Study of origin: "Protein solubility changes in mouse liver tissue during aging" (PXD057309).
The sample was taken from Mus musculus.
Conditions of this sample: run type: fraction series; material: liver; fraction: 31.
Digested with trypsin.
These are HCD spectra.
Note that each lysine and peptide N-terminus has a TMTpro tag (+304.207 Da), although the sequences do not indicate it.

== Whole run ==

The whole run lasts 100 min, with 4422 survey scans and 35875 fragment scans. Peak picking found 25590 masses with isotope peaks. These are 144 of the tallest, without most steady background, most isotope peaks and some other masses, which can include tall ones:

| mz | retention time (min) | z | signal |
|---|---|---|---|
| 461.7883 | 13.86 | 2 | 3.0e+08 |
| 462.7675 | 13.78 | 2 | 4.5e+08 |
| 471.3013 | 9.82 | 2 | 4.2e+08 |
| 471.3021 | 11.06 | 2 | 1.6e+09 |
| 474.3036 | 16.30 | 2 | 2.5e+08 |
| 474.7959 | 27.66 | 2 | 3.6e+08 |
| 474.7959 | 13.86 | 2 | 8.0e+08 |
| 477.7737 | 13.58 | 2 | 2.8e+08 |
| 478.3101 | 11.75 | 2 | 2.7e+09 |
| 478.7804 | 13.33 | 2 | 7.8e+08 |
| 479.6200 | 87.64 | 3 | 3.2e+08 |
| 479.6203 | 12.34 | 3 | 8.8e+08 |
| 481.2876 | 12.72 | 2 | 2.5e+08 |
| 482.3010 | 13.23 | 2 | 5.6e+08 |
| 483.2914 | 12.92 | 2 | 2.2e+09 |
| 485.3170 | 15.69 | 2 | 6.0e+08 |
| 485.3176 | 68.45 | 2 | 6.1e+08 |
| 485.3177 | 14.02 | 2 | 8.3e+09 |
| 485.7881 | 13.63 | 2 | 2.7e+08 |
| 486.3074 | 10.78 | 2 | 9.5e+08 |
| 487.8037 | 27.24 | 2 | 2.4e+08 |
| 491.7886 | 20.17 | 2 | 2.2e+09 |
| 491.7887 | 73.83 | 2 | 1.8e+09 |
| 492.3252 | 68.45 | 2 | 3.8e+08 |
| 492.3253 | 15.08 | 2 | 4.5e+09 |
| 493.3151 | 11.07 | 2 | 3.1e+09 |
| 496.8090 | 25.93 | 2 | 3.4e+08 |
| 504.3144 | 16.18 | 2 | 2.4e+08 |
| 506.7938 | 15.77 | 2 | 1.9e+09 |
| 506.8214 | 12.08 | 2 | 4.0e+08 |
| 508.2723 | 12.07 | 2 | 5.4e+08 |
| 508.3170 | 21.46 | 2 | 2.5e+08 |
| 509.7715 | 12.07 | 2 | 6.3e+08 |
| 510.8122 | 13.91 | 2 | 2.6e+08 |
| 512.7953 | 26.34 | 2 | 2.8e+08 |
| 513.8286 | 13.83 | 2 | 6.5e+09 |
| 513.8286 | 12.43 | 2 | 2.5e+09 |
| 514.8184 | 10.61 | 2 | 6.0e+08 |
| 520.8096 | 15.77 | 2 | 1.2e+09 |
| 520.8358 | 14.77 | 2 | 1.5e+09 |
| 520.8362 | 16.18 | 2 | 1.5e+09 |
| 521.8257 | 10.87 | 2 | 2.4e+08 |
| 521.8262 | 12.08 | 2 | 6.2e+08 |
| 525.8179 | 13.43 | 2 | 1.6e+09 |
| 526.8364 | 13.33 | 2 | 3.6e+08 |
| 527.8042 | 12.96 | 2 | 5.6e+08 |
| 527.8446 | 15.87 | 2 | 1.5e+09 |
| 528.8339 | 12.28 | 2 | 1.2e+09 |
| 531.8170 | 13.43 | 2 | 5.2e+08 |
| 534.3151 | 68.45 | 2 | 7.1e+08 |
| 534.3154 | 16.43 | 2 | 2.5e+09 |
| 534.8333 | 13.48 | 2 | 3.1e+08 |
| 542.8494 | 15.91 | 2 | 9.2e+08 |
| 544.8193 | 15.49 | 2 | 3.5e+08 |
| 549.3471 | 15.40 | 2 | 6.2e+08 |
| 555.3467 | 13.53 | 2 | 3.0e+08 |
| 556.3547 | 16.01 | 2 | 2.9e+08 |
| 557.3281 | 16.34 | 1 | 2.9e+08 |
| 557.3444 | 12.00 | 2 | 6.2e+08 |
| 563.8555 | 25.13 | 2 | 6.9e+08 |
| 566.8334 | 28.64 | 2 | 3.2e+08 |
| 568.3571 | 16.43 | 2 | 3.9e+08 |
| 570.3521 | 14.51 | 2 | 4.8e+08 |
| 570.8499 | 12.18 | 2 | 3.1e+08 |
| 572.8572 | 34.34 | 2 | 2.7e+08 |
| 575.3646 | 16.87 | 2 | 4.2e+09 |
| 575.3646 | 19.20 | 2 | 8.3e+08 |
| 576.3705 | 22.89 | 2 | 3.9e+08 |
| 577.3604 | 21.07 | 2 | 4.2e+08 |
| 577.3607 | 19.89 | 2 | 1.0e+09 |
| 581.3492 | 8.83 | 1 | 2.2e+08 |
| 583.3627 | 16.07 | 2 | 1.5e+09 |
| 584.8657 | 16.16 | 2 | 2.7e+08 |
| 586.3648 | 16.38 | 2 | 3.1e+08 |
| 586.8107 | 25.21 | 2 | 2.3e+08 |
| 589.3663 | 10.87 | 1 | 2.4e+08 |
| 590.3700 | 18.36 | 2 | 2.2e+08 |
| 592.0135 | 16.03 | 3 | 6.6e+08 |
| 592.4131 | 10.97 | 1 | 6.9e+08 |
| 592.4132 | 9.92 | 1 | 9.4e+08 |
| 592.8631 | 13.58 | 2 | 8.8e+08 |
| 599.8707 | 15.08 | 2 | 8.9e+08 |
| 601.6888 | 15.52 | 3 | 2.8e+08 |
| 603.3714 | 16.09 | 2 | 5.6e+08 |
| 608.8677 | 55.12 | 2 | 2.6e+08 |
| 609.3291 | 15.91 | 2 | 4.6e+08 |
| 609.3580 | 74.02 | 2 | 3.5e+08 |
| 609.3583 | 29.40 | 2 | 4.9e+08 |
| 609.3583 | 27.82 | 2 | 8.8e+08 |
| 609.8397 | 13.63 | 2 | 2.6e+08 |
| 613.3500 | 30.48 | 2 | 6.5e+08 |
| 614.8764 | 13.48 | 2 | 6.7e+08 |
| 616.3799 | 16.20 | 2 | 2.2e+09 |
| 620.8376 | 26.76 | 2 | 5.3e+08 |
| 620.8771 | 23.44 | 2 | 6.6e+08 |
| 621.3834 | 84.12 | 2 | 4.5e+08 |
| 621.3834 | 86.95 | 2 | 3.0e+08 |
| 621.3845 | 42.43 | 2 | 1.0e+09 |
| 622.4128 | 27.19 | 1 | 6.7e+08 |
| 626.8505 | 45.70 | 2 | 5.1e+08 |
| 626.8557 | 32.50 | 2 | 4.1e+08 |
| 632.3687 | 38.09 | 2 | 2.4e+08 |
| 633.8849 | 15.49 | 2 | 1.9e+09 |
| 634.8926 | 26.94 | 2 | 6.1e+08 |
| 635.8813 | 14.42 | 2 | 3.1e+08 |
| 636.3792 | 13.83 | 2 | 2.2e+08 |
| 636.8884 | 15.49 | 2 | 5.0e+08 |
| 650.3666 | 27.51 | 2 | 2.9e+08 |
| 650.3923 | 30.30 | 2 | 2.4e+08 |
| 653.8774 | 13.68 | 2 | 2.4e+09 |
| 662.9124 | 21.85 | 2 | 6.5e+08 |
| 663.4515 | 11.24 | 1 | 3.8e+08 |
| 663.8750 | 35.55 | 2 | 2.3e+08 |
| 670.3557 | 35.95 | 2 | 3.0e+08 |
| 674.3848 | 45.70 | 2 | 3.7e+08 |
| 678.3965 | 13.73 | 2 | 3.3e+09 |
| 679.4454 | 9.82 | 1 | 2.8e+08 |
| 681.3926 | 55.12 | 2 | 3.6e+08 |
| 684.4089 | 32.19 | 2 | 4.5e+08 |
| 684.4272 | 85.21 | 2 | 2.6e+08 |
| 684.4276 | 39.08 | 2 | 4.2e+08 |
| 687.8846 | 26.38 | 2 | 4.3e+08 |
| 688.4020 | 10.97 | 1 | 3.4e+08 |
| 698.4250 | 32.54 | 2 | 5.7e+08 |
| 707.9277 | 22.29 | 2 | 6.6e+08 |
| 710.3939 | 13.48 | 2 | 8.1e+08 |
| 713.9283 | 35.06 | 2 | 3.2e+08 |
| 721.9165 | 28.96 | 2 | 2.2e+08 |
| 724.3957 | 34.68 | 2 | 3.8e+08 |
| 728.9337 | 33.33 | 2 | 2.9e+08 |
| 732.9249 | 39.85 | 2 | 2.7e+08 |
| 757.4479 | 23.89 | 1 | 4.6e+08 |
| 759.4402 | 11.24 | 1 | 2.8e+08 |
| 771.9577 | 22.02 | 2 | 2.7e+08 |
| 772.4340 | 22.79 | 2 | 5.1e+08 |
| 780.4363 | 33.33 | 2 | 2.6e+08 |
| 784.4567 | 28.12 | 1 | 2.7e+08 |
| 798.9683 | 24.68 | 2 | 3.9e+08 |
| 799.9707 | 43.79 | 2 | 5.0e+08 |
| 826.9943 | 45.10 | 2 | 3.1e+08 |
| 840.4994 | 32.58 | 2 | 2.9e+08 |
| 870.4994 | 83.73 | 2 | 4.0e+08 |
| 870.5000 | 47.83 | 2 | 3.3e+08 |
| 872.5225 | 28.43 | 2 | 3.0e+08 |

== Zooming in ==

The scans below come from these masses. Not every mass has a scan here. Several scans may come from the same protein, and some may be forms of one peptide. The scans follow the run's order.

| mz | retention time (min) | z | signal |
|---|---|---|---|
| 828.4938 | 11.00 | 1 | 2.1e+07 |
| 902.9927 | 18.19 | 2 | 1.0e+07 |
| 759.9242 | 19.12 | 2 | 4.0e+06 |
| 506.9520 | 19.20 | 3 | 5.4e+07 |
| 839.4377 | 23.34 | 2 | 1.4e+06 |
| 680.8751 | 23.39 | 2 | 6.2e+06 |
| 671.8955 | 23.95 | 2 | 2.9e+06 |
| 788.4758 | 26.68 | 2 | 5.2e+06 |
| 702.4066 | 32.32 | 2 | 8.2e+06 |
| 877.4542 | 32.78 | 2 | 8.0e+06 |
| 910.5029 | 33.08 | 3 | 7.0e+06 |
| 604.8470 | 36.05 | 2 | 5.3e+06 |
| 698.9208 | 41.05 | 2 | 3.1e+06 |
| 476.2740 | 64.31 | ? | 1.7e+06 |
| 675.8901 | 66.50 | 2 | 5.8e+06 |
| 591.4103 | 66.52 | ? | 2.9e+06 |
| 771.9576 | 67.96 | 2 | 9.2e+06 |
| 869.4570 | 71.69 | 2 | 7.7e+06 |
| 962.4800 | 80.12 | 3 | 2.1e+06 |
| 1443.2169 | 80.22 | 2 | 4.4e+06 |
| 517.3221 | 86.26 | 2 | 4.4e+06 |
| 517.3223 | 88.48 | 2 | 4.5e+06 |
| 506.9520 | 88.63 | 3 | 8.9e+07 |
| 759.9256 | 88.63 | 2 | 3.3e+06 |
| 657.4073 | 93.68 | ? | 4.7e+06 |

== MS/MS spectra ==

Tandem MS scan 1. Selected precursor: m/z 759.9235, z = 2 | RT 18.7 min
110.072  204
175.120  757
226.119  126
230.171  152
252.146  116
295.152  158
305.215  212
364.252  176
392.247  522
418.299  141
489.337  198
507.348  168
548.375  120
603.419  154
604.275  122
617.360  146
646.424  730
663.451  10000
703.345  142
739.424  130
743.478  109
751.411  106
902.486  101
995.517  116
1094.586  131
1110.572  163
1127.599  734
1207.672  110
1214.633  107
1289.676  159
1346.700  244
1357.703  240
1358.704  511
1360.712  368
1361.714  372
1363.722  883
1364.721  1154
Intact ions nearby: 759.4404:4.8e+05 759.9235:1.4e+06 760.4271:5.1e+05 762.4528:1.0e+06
Peak annotations:
| m/z | ion |
|---|---|
| 175.12 | y1+ +R |
| 739.42 | y6+ |
| 902.49 | y7+ +Y |
| 1127.60 | y9+ +PQ |
| 392.25 | b1+ +S |
| 617.36 | b3+ +PQ |
| 995.52 | b6+ +YSQ |
| 1094.59 | b7+ +V |
| 1207.67 | b8+ +I |
| 295.15 | y2-NH3+ |
| 1110.57 | y9-NH3+ |
| 364.25 | a1+ |
| 751.41 | precursor-NH3++ |
| 110.07 | immonium H |
| 305.22 | cleaved tag |
Best hit: SPQYSQVIHR
Confidence: 99%

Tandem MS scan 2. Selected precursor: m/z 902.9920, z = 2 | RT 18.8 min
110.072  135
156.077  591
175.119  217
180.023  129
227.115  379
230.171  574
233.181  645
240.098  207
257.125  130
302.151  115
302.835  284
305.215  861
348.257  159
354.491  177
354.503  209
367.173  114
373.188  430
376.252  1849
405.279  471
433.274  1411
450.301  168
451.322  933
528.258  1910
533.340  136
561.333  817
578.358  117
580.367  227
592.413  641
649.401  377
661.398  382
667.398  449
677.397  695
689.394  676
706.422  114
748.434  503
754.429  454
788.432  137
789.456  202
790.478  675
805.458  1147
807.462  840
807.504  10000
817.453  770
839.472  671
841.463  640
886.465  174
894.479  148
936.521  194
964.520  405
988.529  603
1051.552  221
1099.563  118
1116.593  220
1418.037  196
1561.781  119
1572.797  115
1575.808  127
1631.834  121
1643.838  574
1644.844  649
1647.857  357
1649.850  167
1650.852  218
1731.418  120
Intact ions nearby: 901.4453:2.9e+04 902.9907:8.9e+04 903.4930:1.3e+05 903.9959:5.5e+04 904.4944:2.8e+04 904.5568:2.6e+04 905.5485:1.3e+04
Peak annotations:
| m/z | ion |
|---|---|
| 451.32 | y1+ +K |
| 580.37 | y2+ +E |
| 667.40 | y3+ +S |
| 754.43 | y4+ +S |
| 841.46 | y5+ +S |
| 988.53 | y6+ +F |
| 1116.59 | y7+ +Q |
| 433.27 | b1+ +Q |
| 561.33 | b2+ +Q |
| 689.39 | b3+ +Q |
| 817.45 | b4+ +Q |
| 964.52 | b5+ +F |
| 1051.55 | b6+ +S |
| 1099.56 | y7-NH3+ |
| 405.28 | a1+ |
| 533.34 | a2+ |
| 661.40 | a3+ |
| 789.46 | a4+ |
| 936.52 | a5+ |
| 894.48 | precursor-NH3++ |
| 305.22 | cleaved tag |
Best hit: QQQQFSSSEK
Confidence: 99%

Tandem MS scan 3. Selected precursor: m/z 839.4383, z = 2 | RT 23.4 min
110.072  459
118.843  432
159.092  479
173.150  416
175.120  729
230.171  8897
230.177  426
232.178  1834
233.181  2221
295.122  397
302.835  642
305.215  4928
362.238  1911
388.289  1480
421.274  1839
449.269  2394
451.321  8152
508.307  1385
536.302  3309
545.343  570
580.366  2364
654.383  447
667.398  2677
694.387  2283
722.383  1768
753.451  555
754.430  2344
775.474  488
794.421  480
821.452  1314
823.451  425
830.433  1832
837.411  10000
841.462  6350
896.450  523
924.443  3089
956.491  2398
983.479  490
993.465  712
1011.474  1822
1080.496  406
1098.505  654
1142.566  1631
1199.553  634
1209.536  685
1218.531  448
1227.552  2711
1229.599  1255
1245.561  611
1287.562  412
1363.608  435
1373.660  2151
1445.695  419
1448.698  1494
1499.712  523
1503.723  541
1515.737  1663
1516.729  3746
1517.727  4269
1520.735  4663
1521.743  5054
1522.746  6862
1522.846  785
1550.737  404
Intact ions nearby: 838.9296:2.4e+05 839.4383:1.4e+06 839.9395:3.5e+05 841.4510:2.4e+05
Peak annotations:
| m/z | ion |
|---|---|
| 451.32 | y1+ +K |
| 580.37 | y2+ +E |
| 667.40 | y3+ +S |
| 754.43 | y4+ +S |
| 841.46 | y5+ +S |
| 956.49 | y6+ +D |
| 1142.57 | y7+ +W |
| 1229.60 | y8+ +S |
| 362.24 | b1+ +G |
| 449.27 | b2+ +S |
| 536.30 | b3+ +S |
| 722.38 | b4+ +W |
| 837.41 | b5+ +D |
| 924.44 | b6+ +S |
| 1011.47 | b7+ +S |
| 1098.51 | b8+ +S |
| 1227.55 | b9+ +E |
| 823.45 | y5-H2O+ |
| 993.47 | b7-H2O+ |
| 1080.50 | b8-H2O+ |
| 1209.54 | b9-H2O+ |
| 421.27 | a2+ |
| 508.31 | a3+ |
| 694.39 | a4+ |
| 896.45 | a6+ |
| 983.48 | a7+ |
| 1199.55 | a9+ |
| 830.43 | precursor-H2O++ |
| 159.09 | immonium W |
| 305.22 | cleaved tag |
Best hit: GSSWDSSSEK
Confidence: 99%

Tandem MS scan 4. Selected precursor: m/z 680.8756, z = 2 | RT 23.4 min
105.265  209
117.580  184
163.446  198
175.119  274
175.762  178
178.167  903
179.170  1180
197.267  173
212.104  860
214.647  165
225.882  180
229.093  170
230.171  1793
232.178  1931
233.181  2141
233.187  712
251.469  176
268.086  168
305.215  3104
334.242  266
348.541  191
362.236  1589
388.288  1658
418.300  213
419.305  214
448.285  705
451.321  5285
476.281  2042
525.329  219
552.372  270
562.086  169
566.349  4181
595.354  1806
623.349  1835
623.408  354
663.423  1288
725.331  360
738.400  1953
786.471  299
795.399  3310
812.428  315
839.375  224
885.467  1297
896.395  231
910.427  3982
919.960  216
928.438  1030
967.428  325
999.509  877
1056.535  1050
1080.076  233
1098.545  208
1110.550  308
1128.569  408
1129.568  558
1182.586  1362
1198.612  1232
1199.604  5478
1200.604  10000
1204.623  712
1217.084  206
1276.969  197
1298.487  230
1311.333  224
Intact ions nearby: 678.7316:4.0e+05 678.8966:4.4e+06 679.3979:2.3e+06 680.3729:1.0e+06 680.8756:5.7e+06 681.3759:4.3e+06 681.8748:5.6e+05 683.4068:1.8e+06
Peak annotations:
| m/z | ion |
|---|---|
| 451.32 | y1+ +K |
| 566.35 | y2+ +D |
| 738.40 | y4+ +GD |
| 885.47 | y5+ +F |
| 999.51 | y6+ +N |
| 362.24 | b1+ +G |
| 476.28 | b2+ +N |
| 623.35 | b3+ +F |
| 795.40 | b5+ +GD |
| 910.43 | b6+ +D |
| 334.24 | a1+ |
| 448.29 | a2+ |
| 595.35 | a3+ |
| 305.22 | cleaved tag |
Best hit: GNFGDDK
Confidence: 99%

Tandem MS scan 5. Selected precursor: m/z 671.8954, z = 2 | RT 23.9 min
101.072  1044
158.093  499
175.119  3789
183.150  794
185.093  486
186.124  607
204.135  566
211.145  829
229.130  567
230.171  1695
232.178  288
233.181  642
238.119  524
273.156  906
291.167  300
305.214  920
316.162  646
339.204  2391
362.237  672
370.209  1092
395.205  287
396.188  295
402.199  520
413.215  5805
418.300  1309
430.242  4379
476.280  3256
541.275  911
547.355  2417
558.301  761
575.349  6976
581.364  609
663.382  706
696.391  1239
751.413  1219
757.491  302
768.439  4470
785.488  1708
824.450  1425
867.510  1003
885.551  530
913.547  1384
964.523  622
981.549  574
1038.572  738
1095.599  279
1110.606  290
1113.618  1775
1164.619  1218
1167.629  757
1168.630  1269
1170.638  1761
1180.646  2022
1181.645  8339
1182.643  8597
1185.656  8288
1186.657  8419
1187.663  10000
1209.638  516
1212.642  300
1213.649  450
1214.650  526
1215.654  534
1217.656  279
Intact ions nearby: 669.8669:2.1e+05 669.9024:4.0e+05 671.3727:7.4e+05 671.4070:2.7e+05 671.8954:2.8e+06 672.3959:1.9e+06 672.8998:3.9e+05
Peak annotations:
| m/z | ion |
|---|---|
| 175.12 | y1+ +R |
| 430.24 | y4+ +PSA |
| 558.30 | y5+ +Q |
| 768.44 | y7+ +PL |
| 867.51 | y8+ +V |
| 981.55 | y9+ +N |
| 362.24 | b1+ +G |
| 476.28 | b2+ +N |
| 575.35 | b3+ +V |
| 785.49 | b5+ +PL |
| 913.55 | b6+ +Q |
| 158.09 | y1-NH3+ |
| 229.13 | y2-NH3+ |
| 316.16 | y3-NH3+ |
| 413.22 | y4-NH3+ |
| 541.28 | y5-NH3+ |
| 751.41 | y7-NH3+ |
| 964.52 | y9-NH3+ |
| 547.36 | a3+ |
| 757.49 | a5+ |
| 885.55 | a6+ |
| 663.38 | precursor-NH3++ |
| 339.20 | int(PLQ) |
| 101.07 | immonium Q |
| 305.21 | cleaved tag |
Best hit: GNVPLQPSAR
Confidence: 99%

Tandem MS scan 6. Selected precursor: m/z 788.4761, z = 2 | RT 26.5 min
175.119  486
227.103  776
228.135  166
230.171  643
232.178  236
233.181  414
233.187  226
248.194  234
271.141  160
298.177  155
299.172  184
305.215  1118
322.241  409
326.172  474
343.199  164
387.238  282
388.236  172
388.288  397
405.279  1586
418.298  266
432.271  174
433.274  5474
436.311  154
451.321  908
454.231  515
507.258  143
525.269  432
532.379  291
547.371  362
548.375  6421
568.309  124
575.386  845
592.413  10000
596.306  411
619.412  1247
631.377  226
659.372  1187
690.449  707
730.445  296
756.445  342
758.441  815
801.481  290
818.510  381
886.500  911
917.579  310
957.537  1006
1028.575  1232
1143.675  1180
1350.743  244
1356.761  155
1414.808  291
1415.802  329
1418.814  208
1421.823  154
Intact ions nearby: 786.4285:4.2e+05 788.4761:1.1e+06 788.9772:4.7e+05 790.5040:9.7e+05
Peak annotations:
| m/z | ion |
|---|---|
| 451.32 | y1+ +K |
| 548.38 | y2+ +P |
| 619.41 | y3+ +A |
| 690.45 | y4+ +A |
| 818.51 | y5+ +Q |
| 917.58 | y6+ +V |
| 1143.68 | y8+ +PE |
| 433.27 | b1+ +Q |
| 659.37 | b3+ +PE |
| 758.44 | b4+ +V |
| 886.50 | b5+ +Q |
| 957.54 | b6+ +A |
| 1028.58 | b7+ +A |
| 801.48 | y5-NH3+ |
| 405.28 | a1+ |
| 631.38 | a3+ |
| 730.45 | a4+ |
| 227.10 | int(PE) |
| 228.14 | int(VQ) |
| 271.14 | int(QAA) |
| 299.17 | int(VQA) |
| 326.17 | int(PEV) |
| 454.23 | int(PEVQ) |
| 525.27 | int(PEVQA) |
| 596.31 | int(PEVQAA) |
| 305.22 | cleaved tag |
Best hit: QPEVQAAPK
Confidence: 99%

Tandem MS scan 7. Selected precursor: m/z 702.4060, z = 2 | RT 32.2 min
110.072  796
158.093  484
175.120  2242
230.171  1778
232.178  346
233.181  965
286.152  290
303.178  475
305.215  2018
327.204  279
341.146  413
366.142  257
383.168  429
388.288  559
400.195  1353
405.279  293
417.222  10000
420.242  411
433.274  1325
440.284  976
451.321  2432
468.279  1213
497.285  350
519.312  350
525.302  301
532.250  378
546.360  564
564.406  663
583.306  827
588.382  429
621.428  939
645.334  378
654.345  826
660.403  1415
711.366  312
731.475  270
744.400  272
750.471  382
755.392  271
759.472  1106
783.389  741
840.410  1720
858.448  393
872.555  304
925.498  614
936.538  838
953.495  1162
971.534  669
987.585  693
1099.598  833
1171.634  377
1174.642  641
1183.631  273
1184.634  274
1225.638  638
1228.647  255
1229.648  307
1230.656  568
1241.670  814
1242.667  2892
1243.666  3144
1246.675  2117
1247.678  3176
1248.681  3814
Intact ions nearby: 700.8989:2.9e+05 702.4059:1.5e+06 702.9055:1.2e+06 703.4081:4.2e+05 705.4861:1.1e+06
Peak annotations:
| m/z | ion |
|---|---|
| 175.12 | y1+ +R |
| 303.18 | y2+ +Q |
| 417.22 | y3+ +N |
| 532.25 | y4+ +D |
| 645.33 | y5+ +I |
| 744.40 | y6+ +V |
| 858.45 | y7+ +N |
| 971.53 | y8+ +L |
| 433.27 | b1+ +Q |
| 546.36 | b2+ +L |
| 660.40 | b3+ +N |
| 759.47 | b4+ +V |
| 872.56 | b5+ +I |
| 987.59 | b6+ +D |
| 158.09 | y1-NH3+ |
| 286.15 | y2-NH3+ |
| 400.20 | y3-NH3+ |
| 405.28 | a1+ |
| 731.48 | a4+ |
| 327.20 | int(LNV) |
| 305.22 | cleaved tag |
Best hit: QLNVIDNQR
Confidence: 99%

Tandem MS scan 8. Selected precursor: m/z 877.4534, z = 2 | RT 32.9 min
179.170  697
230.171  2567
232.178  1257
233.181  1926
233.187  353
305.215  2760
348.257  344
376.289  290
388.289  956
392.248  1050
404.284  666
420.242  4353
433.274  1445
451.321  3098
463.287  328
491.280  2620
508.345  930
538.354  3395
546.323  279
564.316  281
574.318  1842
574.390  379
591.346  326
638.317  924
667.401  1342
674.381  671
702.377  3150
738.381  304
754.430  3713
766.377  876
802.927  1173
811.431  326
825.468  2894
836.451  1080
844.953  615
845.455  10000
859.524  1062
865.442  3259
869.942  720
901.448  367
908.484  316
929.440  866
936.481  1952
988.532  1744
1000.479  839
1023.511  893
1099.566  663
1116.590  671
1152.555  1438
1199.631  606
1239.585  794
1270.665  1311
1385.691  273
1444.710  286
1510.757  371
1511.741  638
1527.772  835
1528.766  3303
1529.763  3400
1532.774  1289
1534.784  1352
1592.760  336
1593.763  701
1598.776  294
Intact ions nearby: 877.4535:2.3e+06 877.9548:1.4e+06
Peak annotations:
| m/z | ion |
|---|---|
| 451.32 | y1+ +K |
| 538.35 | y2+ +S |
| 667.40 | y3+ +E |
| 754.43 | y4+ +S |
| 825.47 | y5+ +A |
| 988.53 | y6+ +Y |
| 1116.59 | y7+ +Q |
| 420.24 | b1+ +D |
| 491.28 | b2+ +A |
| 638.32 | b3+ +M(+15.99) |
| 766.38 | b4+ +Q |
| 929.44 | b5+ +Y |
| 1000.48 | b6+ +A |
| 1099.57 | y7-NH3+ |
| 1199.63 | y8-CH4SO+ |
| 1270.67 | y9-CH4SO+ |
| 574.32 | b3-CH4SO+ |
| 702.38 | b4-CH4SO+ |
| 865.44 | b5-CH4SO+ |
| 936.48 | b6-CH4SO+ |
| 1023.51 | b7-CH4SO+ |
| 1152.56 | b8-CH4SO+ |
| 1239.59 | b9-CH4SO+ |
| 392.25 | a1+ |
| 463.29 | a2+ |
| 738.38 | a4+ |
| 901.45 | a5+ |
| 845.46 | precursor-CH4SO++ |
| 305.22 | cleaved tag |
Best hit: DAM(+15.99)QYASESK
Confidence: 99%

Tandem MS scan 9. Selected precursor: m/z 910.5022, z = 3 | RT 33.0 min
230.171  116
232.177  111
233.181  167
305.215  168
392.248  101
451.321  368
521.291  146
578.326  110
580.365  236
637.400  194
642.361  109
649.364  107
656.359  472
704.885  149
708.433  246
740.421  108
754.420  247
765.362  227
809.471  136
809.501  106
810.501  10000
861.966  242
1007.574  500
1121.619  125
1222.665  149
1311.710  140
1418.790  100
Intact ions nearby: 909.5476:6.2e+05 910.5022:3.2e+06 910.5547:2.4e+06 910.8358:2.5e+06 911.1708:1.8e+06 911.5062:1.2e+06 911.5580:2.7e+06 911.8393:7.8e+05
Peak annotations:
| m/z | ion |
|---|---|
| 451.32 | y1+ +K |
| 580.37 | y2+ +E |
| 809.47 | y4+ +TQ |
| 1007.57 | y6+ +PT |
| 1121.62 | y7+ +N |
| 1222.67 | y8+ +T |
| 1418.79 | y10+ +PV |
| 521.29 | b2+ +TD |
| 765.36 | b4+ +ED |
| 1311.71 | b6+ +KN |
| 656.36 | b6++ |
| 704.89 | b7++ +P |
| 754.42 | b8++ +V |
| 861.97 | b10++ +TN |
| 305.22 | cleaved tag |
Best hit: TDEDKNPVTNPTTQEK
Confidence: 99%

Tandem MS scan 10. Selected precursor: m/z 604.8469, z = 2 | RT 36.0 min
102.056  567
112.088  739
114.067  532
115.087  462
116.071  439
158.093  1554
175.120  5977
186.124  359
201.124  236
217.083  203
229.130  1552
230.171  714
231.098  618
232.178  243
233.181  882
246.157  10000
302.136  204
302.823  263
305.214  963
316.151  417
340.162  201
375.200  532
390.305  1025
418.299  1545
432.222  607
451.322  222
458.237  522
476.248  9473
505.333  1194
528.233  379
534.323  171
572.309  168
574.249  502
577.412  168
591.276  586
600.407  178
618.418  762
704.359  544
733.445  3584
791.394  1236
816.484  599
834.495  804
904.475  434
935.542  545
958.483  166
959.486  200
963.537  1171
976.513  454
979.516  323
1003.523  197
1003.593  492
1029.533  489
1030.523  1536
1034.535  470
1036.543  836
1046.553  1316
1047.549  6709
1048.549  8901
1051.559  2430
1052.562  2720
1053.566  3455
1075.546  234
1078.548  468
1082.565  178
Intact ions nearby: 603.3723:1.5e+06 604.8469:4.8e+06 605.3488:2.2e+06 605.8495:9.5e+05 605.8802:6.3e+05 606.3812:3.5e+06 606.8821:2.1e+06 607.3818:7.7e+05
Peak annotations:
| m/z | ion |
|---|---|
| 175.12 | y1+ +R |
| 246.16 | y2+ +A |
| 375.20 | y3+ +E |
| 476.25 | y4+ +T |
| 591.28 | y5+ +D |
| 704.36 | y6+ +L |
| 791.39 | y7+ +S |
| 418.30 | b1+ +L |
| 505.33 | b2+ +S |
| 618.42 | b3+ +L |
| 733.45 | b4+ +D |
| 834.50 | b5+ +T |
| 963.54 | b6+ +E |
| 158.09 | y1-NH3+ |
| 229.13 | y2-NH3+ |
| 458.24 | y4-H2O+ |
| 574.25 | y5-NH3+ |
| 600.41 | b3-H2O+ |
| 816.48 | b5-H2O+ |
| 390.31 | a1+ |
| 935.54 | a6+ |
| 201.12 | int(SL) |
| 217.08 | int(DT) |
| 231.10 | int(TE) |
| 302.14 | int(TEA) |
| 316.15 | int(SLD) |
| 102.06 | immonium E |
| 112.09 | immonium R-NH3 |
| 305.21 | cleaved tag |
Best hit: LSLDTEAR
Confidence: 99%

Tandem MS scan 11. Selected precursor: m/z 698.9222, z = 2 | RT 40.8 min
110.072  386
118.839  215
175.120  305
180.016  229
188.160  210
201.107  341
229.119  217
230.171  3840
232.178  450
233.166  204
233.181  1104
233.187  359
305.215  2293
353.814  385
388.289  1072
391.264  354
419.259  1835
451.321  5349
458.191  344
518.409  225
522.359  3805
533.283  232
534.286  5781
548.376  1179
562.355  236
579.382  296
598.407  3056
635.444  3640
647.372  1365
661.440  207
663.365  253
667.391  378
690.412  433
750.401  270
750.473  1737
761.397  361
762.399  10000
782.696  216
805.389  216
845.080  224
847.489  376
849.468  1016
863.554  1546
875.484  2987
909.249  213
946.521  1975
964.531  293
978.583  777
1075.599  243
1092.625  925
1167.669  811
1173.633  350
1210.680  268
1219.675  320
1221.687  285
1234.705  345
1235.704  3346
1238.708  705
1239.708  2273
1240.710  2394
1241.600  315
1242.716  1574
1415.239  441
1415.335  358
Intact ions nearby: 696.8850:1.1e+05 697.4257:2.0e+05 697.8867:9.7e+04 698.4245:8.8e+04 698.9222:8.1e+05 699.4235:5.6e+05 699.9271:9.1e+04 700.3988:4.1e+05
Peak annotations:
| m/z | ion |
|---|---|
| 451.32 | y1+ +K |
| 522.36 | y2+ +A |
| 635.44 | y3+ +I |
| 750.47 | y4+ +D |
| 863.55 | y5+ +I |
| 978.58 | y6+ +D |
| 419.26 | b1+ +N |
| 534.29 | b2+ +D |
| 647.37 | b3+ +I |
| 762.40 | b4+ +D |
| 875.48 | b5+ +I |
| 946.52 | b6+ +A |
| 391.26 | a1+ |
| 847.49 | a5+ |
| 690.41 | precursor-NH3++ |
| 229.12 | int(DI) |
| 305.22 | cleaved tag |
Best hit: NDIDIAK
Confidence: 65%
Close rivals: NDIDLAK - 35%

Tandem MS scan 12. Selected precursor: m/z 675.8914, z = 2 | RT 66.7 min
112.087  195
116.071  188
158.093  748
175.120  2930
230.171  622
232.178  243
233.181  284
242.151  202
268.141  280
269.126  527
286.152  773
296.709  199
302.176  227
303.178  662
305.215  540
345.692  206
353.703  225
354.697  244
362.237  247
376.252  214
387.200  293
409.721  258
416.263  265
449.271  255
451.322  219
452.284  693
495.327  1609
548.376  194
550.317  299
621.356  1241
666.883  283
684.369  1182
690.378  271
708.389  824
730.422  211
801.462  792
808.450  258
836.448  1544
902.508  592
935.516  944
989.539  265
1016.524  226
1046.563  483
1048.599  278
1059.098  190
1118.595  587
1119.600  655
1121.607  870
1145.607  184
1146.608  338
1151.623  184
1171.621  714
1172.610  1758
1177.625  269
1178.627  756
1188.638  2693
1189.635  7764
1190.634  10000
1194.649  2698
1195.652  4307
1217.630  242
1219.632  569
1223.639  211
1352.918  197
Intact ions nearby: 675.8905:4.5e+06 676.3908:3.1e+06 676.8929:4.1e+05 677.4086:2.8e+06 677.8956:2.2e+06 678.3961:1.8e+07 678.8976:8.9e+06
Peak annotations:
| m/z | ion |
|---|---|
| 175.12 | y1+ +R |
| 303.18 | y2+ +Q |
| 416.26 | y3+ +L |
| 730.42 | y6+ +SQV |
| 801.46 | y7+ +A |
| 902.51 | y8+ +T |
| 989.54 | y9+ +S |
| 362.24 | b1+ +G |
| 449.27 | b2+ +S |
| 550.32 | b3+ +T |
| 621.36 | b4+ +A |
| 708.39 | b5+ +S |
| 836.45 | b6+ +Q |
| 935.52 | b7+ +V |
| 1048.60 | b8+ +L |
| 158.09 | y1-NH3+ |
| 286.15 | y2-NH3+ |
| 690.38 | b5-H2O+ |
| 808.45 | a6+ |
| 666.88 | precursor-H2O++ |
| 112.09 | immonium R-NH3 |
| 305.22 | cleaved tag |
Best hit: GSTASQVLQR
Confidence: 99%

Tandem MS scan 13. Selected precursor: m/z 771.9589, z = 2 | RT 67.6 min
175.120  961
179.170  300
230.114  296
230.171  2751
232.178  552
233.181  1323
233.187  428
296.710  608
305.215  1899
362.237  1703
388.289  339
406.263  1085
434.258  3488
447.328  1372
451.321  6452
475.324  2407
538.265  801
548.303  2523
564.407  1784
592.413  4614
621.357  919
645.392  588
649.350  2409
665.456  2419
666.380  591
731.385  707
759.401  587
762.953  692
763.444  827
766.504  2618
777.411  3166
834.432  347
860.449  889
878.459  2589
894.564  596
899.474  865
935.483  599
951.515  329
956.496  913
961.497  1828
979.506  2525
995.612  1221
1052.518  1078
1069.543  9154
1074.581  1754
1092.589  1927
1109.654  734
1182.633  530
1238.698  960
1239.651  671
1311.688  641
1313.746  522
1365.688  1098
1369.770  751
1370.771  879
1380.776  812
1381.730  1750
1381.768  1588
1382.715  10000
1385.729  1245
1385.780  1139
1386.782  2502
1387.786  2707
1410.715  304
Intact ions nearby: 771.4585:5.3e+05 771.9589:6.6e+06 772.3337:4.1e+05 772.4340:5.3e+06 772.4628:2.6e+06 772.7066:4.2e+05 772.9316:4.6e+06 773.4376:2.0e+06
Peak annotations:
| m/z | ion |
|---|---|
| 451.32 | y1+ +K |
| 564.41 | y2+ +I |
| 665.46 | y3+ +T |
| 766.50 | y4+ +T |
| 894.56 | y5+ +Q |
| 995.61 | y6+ +T |
| 1109.65 | y7+ +N |
| 434.26 | b1+ +E |
| 548.30 | b2+ +N |
| 649.35 | b3+ +T |
| 777.41 | b4+ +Q |
| 878.46 | b5+ +T |
| 979.51 | b6+ +T |
| 1092.59 | b7+ +I |
| 759.40 | b4-H2O+ |
| 860.45 | b5-H2O+ |
| 961.50 | b6-H2O+ |
| 1074.58 | b7-H2O+ |
| 406.26 | a1+ |
| 621.36 | a3+ |
| 951.52 | a6+ |
| 762.95 | precursor-H2O++ |
| 763.44 | precursor-NH3++ |
| 230.11 | int(TQ) |
| 305.22 | cleaved tag |
Best hit: ENTQTTIK
Confidence: 99%

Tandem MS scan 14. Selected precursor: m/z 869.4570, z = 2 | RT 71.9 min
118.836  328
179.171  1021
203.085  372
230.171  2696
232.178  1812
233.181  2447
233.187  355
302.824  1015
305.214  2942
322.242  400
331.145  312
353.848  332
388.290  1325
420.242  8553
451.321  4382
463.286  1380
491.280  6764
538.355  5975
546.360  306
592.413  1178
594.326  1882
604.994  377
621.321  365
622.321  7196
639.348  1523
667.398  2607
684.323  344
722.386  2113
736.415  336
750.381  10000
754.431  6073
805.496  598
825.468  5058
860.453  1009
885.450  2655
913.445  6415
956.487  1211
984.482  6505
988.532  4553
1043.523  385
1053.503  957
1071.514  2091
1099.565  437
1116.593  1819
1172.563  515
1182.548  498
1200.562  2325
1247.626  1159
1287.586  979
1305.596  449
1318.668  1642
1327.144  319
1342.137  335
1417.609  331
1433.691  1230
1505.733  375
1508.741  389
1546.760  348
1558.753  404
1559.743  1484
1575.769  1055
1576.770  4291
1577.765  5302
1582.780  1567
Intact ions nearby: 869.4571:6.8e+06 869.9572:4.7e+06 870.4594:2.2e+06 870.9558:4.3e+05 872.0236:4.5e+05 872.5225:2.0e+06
Relative to scan 8, the neutral mass is about 15.99 Da lighter. Recurring here: scan 8's b2+, y1+, y2+, y3+, y4+, y5+, y6+ and y7+. Moved by the same mass: scan 8's b3+ to 622.32, b4+ to 750.38, b5+ to 913.45, b6+ to 984.48.
Peak annotations:
| m/z | ion |
|---|---|
| 451.32 | y1+ +K |
| 538.36 | y2+ +S |
| 667.40 | y3+ +E |
| 754.43 | y4+ +S |
| 825.47 | y5+ +A |
| 988.53 | y6+ +Y |
| 1116.59 | y7+ +Q |
| 1247.63 | y8+ +M |
| 1318.67 | y9+ +A |
| 420.24 | b1+ +D |
| 491.28 | b2+ +A |
| 622.32 | b3+ +M |
| 750.38 | b4+ +Q |
| 913.45 | b5+ +Y |
| 984.48 | b6+ +A |
| 1071.51 | b7+ +S |
| 1200.56 | b8+ +E |
| 1287.59 | b9+ +S |
| 736.42 | y4-H2O+ |
| 1099.57 | y7-NH3+ |
| 1053.50 | b7-H2O+ |
| 1182.55 | b8-H2O+ |
| 463.29 | a2+ |
| 594.33 | a3+ |
| 722.39 | a4+ |
| 885.45 | a5+ |
| 956.49 | a6+ |
| 1043.52 | a7+ |
| 1172.56 | a8+ |
| 860.45 | precursor-H2O++ |
| 203.09 | int(AM) |
| 331.15 | int(AMQ) |
| 305.21 | cleaved tag |
Best hit: DAMQYASESK
Confidence: 99%

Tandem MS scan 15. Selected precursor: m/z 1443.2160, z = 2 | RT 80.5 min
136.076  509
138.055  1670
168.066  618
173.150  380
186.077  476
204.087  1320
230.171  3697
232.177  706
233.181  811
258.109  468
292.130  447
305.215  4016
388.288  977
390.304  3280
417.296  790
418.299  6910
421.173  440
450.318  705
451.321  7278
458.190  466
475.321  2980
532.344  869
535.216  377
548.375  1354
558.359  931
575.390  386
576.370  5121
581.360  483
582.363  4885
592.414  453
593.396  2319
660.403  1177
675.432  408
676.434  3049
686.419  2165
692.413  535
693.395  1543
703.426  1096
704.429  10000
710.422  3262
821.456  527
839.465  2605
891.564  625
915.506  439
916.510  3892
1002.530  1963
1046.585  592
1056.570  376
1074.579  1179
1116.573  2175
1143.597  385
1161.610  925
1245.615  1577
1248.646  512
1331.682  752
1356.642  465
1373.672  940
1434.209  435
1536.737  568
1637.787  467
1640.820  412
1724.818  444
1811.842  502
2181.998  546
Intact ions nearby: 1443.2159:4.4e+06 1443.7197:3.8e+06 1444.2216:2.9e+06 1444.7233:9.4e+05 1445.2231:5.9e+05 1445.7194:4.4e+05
Peak annotations:
| m/z | ion |
|---|---|
| 451.32 | y1+ +K |
| 582.36 | y2+ +M |
| 710.42 | y3+ +Q |
| 839.47 | y4+ +E |
| 1002.53 | y5+ +Y |
| 1116.57 | y6+ +N |
| 1245.62 | y7+ +E |
| 1373.67 | y8+ +Q |
| 1536.74 | y9+ +Y |
| 1637.79 | y10+ +T |
| 1724.82 | y11+ +S |
| 1811.84 | y12+ +S |
| 2182.00 | y16+ |
| 418.30 | b1+ +L |
| 475.32 | b2+ +G |
| 576.37 | b3+ +T |
| 704.43 | b4+ +Q |
| 916.51 | b6+ +PD |
| 1074.58 | b8+ +SA |
| 1161.61 | b9+ +S |
| 1248.65 | b10+ +S |
| 1640.82 | b13+ +TYQ |
| 692.41 | y3-H2O+ |
| 693.40 | y3-NH3+ |
| 821.46 | y4-H2O+ |
| 1356.64 | y8-NH3+ |
| 558.36 | b3-H2O+ |
| 686.42 | b4-H2O+ |
| 1056.57 | b8-H2O+ |
| 1143.60 | b9-H2O+ |
| 1331.68 | b11-H2O+ |
| 390.30 | a1+ |
| 548.38 | a3+ |
| 676.43 | a4+ |
| 1046.59 | a8+ |
| 1434.21 | precursor-H2O++ |
| 258.11 | int(QE) |
| 292.13 | int(YQ) |
| 421.17 | int(YQE) |
| 458.19 | int(PDSAS) |
| 535.22 | int(YQEN) |
| 136.08 | immonium Y |
| 305.22 | cleaved tag |
Best hit: LGTQPDSASSTYQENYEQMK
Confidence: 99%

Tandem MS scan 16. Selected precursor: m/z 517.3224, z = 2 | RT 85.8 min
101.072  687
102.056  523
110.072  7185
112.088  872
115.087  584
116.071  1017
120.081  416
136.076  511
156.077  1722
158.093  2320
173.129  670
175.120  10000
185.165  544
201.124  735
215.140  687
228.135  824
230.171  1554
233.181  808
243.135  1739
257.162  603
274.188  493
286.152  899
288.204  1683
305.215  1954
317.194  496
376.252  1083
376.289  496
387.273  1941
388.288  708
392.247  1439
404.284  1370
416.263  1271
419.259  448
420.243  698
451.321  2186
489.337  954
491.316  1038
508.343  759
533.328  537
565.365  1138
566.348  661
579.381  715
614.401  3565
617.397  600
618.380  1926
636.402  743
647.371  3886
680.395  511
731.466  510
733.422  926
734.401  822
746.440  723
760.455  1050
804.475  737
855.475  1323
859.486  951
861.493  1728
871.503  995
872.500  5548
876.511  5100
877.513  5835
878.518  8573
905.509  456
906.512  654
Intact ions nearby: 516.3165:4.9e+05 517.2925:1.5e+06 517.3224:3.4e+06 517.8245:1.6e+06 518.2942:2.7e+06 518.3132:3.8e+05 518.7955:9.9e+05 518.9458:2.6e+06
Peak annotations:
| m/z | ion |
|---|---|
| 175.12 | y1+ +R |
| 274.19 | y2+ +V |
| 416.26 | y4+ +AA |
| 376.25 | b1+ +A |
| 489.34 | b2+ +L |
| 618.38 | b3+ +E |
| 760.46 | b5+ +AA |
| 158.09 | y1-NH3+ |
| 257.16 | y2-NH3+ |
| 102.06 | immonium E |
| 112.09 | immonium R-NH3 |
| 305.22 | cleaved tag |
Best hit: ALEAAVR
Confidence: 90%
Close rivals: AAAELVR - 10%

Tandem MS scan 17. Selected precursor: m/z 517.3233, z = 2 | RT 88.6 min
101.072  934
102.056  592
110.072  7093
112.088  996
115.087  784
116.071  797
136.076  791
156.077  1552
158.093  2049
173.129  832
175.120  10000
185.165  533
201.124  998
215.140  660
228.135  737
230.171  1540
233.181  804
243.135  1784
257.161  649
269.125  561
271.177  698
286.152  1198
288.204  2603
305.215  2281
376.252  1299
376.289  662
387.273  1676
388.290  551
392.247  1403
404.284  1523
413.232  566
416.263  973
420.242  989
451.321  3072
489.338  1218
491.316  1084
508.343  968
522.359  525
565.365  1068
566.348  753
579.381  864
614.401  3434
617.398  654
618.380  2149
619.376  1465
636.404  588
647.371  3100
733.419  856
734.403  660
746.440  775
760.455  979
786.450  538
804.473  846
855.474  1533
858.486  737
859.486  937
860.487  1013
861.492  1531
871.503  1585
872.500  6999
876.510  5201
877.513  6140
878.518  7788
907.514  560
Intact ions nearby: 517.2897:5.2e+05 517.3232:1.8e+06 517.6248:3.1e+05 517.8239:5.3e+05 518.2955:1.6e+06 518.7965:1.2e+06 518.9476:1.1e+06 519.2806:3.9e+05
Same precursor as scan 16, but 3 min later. Recurring here: scan 16's b1+, b2+, b3+, b5+, y1+ and y4+.
Peak annotations:
| m/z | ion |
|---|---|
| 175.12 | y1+ +R |
| 416.26 | y4+ +AAV |
| 376.25 | b1+ +A |
| 489.34 | b2+ +L |
| 618.38 | b3+ +E |
| 760.46 | b5+ +AA |
| 158.09 | y1-NH3+ |
| 257.16 | y2-NH3+ |
| 102.06 | immonium E |
| 112.09 | immonium R-NH3 |
| 305.22 | cleaved tag |
Best hit: ALEAAVR
Confidence: 80%

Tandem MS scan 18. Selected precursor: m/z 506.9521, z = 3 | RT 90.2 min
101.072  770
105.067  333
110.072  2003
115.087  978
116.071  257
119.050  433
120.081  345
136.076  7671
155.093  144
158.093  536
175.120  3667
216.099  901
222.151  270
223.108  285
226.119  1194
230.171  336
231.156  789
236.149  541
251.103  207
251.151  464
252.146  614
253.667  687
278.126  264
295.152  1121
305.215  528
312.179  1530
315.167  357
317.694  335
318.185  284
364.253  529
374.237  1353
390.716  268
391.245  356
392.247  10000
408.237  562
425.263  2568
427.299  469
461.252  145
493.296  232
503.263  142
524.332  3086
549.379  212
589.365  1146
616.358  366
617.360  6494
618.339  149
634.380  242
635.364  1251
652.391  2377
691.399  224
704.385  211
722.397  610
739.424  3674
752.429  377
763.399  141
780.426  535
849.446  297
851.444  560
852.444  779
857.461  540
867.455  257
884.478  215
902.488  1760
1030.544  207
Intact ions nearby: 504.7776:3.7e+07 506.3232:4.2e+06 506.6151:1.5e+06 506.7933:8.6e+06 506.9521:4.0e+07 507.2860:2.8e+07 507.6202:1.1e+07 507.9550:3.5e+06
The same neutral mass as scan 1, in a different charge state, but 71 min later. Shared peaks include that scan's b1+, b3+, y1+, y6+ and y7+.
Peak annotations:
| m/z | ion |
|---|---|
| 175.12 | y1+ +R |
| 312.18 | y2+ +H |
| 425.26 | y3+ +I |
| 524.33 | y4+ +V |
| 652.39 | y5+ +Q |
| 739.42 | y6+ +S |
| 902.49 | y7+ +Y |
| 1030.54 | y8+ +Q |
| 392.25 | b1+ +S |
| 617.36 | b3+ +PQ |
| 780.43 | b4+ +Y |
| 867.46 | b5+ +S |
| 158.09 | y1-NH3+ |
| 295.15 | y2-NH3+ |
| 408.24 | y3-NH3+ |
| 635.36 | y5-NH3+ |
| 318.19 | y5-NH3++ |
| 722.40 | y6-NH3+ |
| 884.48 | y7-H2O+ |
| 763.40 | b4-NH3+ |
| 849.45 | b5-H2O+ |
| 364.25 | a1+ |
| 589.37 | a3+ |
| 752.43 | a4+ |
| 216.10 | int(SQ) |
| 223.11 | int(YS-CO) |
| 226.12 | int(PQ) |
| 251.10 | int(YS) |
| 251.15 | int(IH) |
| 315.17 | int(SQV) |
| 101.07 | immonium Q |
| 110.07 | immonium H |
| 136.08 | immonium Y |
| 305.22 | cleaved tag |
Best hit: SPQYSQVIHR
Confidence: 99%

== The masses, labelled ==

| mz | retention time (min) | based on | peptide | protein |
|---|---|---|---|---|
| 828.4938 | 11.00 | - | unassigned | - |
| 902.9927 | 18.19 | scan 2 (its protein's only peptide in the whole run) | QQQQFSSSEK | Tmem38b (rests on one peptide) |
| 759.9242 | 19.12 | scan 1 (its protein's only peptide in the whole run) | SPQYSQVIHR | Selenbp1 (or a close relative) (rests on one peptide) |
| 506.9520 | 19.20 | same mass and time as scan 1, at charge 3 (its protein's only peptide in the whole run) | SPQYSQVIHR | Selenbp1 (or a close relative) (rests on one peptide) |
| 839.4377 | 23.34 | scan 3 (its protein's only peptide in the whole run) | GSSWDSSSEK | Fgd6 (rests on one peptide) |
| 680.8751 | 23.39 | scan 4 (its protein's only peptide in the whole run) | GNFGDDK | Wdr36 (rests on one peptide) |
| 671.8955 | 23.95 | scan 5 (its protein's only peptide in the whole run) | GNVPLQPSAR | Mylk (rests on one peptide) |
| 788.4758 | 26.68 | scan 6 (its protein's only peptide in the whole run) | QPEVQAAPK | Ccdc137 (rests on one peptide) |
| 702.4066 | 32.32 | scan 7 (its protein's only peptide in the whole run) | QLNVIDNQR | Rapgef4 (rests on one peptide) |
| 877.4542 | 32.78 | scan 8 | DAM(+15.99)QYASESK | Cltc |
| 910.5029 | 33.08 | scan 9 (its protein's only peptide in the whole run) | TDEDKNPVTNPTTQEK | Slco1b2 (rests on one peptide) |
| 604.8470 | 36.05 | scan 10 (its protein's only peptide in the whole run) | LSLDTEAR | Sltm (rests on one peptide) |
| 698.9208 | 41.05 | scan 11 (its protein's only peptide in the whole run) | NDIDIAK (I or L uncertain) | Iigp1 (rests on one peptide) |
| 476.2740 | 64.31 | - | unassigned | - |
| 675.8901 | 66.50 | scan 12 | GSTASQVLQR | Slc25a3 |
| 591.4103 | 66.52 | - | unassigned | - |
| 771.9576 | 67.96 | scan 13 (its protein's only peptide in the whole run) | ENTQTTIK | Hnrnpk (rests on one peptide) |
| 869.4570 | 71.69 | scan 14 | DAMQYASESK | Cltc |
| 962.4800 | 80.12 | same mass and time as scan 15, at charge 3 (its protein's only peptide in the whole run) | LGTQPDSASSTYQENYEQMK | Mccc2 (rests on one peptide) |
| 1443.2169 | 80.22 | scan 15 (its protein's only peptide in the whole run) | LGTQPDSASSTYQENYEQMK | Mccc2 (rests on one peptide) |
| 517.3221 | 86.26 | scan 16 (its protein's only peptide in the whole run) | ALEAAVR | Kcns1 (rests on one peptide) |
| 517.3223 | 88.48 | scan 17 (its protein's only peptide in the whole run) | ALEAAVR (uncertain) | Kcns1, if the peptide is right (rests on one peptide) |
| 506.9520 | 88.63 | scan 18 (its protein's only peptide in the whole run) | SPQYSQVIHR | Selenbp1 (or a close relative) (rests on one peptide) |
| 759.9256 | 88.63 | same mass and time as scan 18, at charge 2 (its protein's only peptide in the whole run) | SPQYSQVIHR | Selenbp1 (or a close relative) (rests on one peptide) |
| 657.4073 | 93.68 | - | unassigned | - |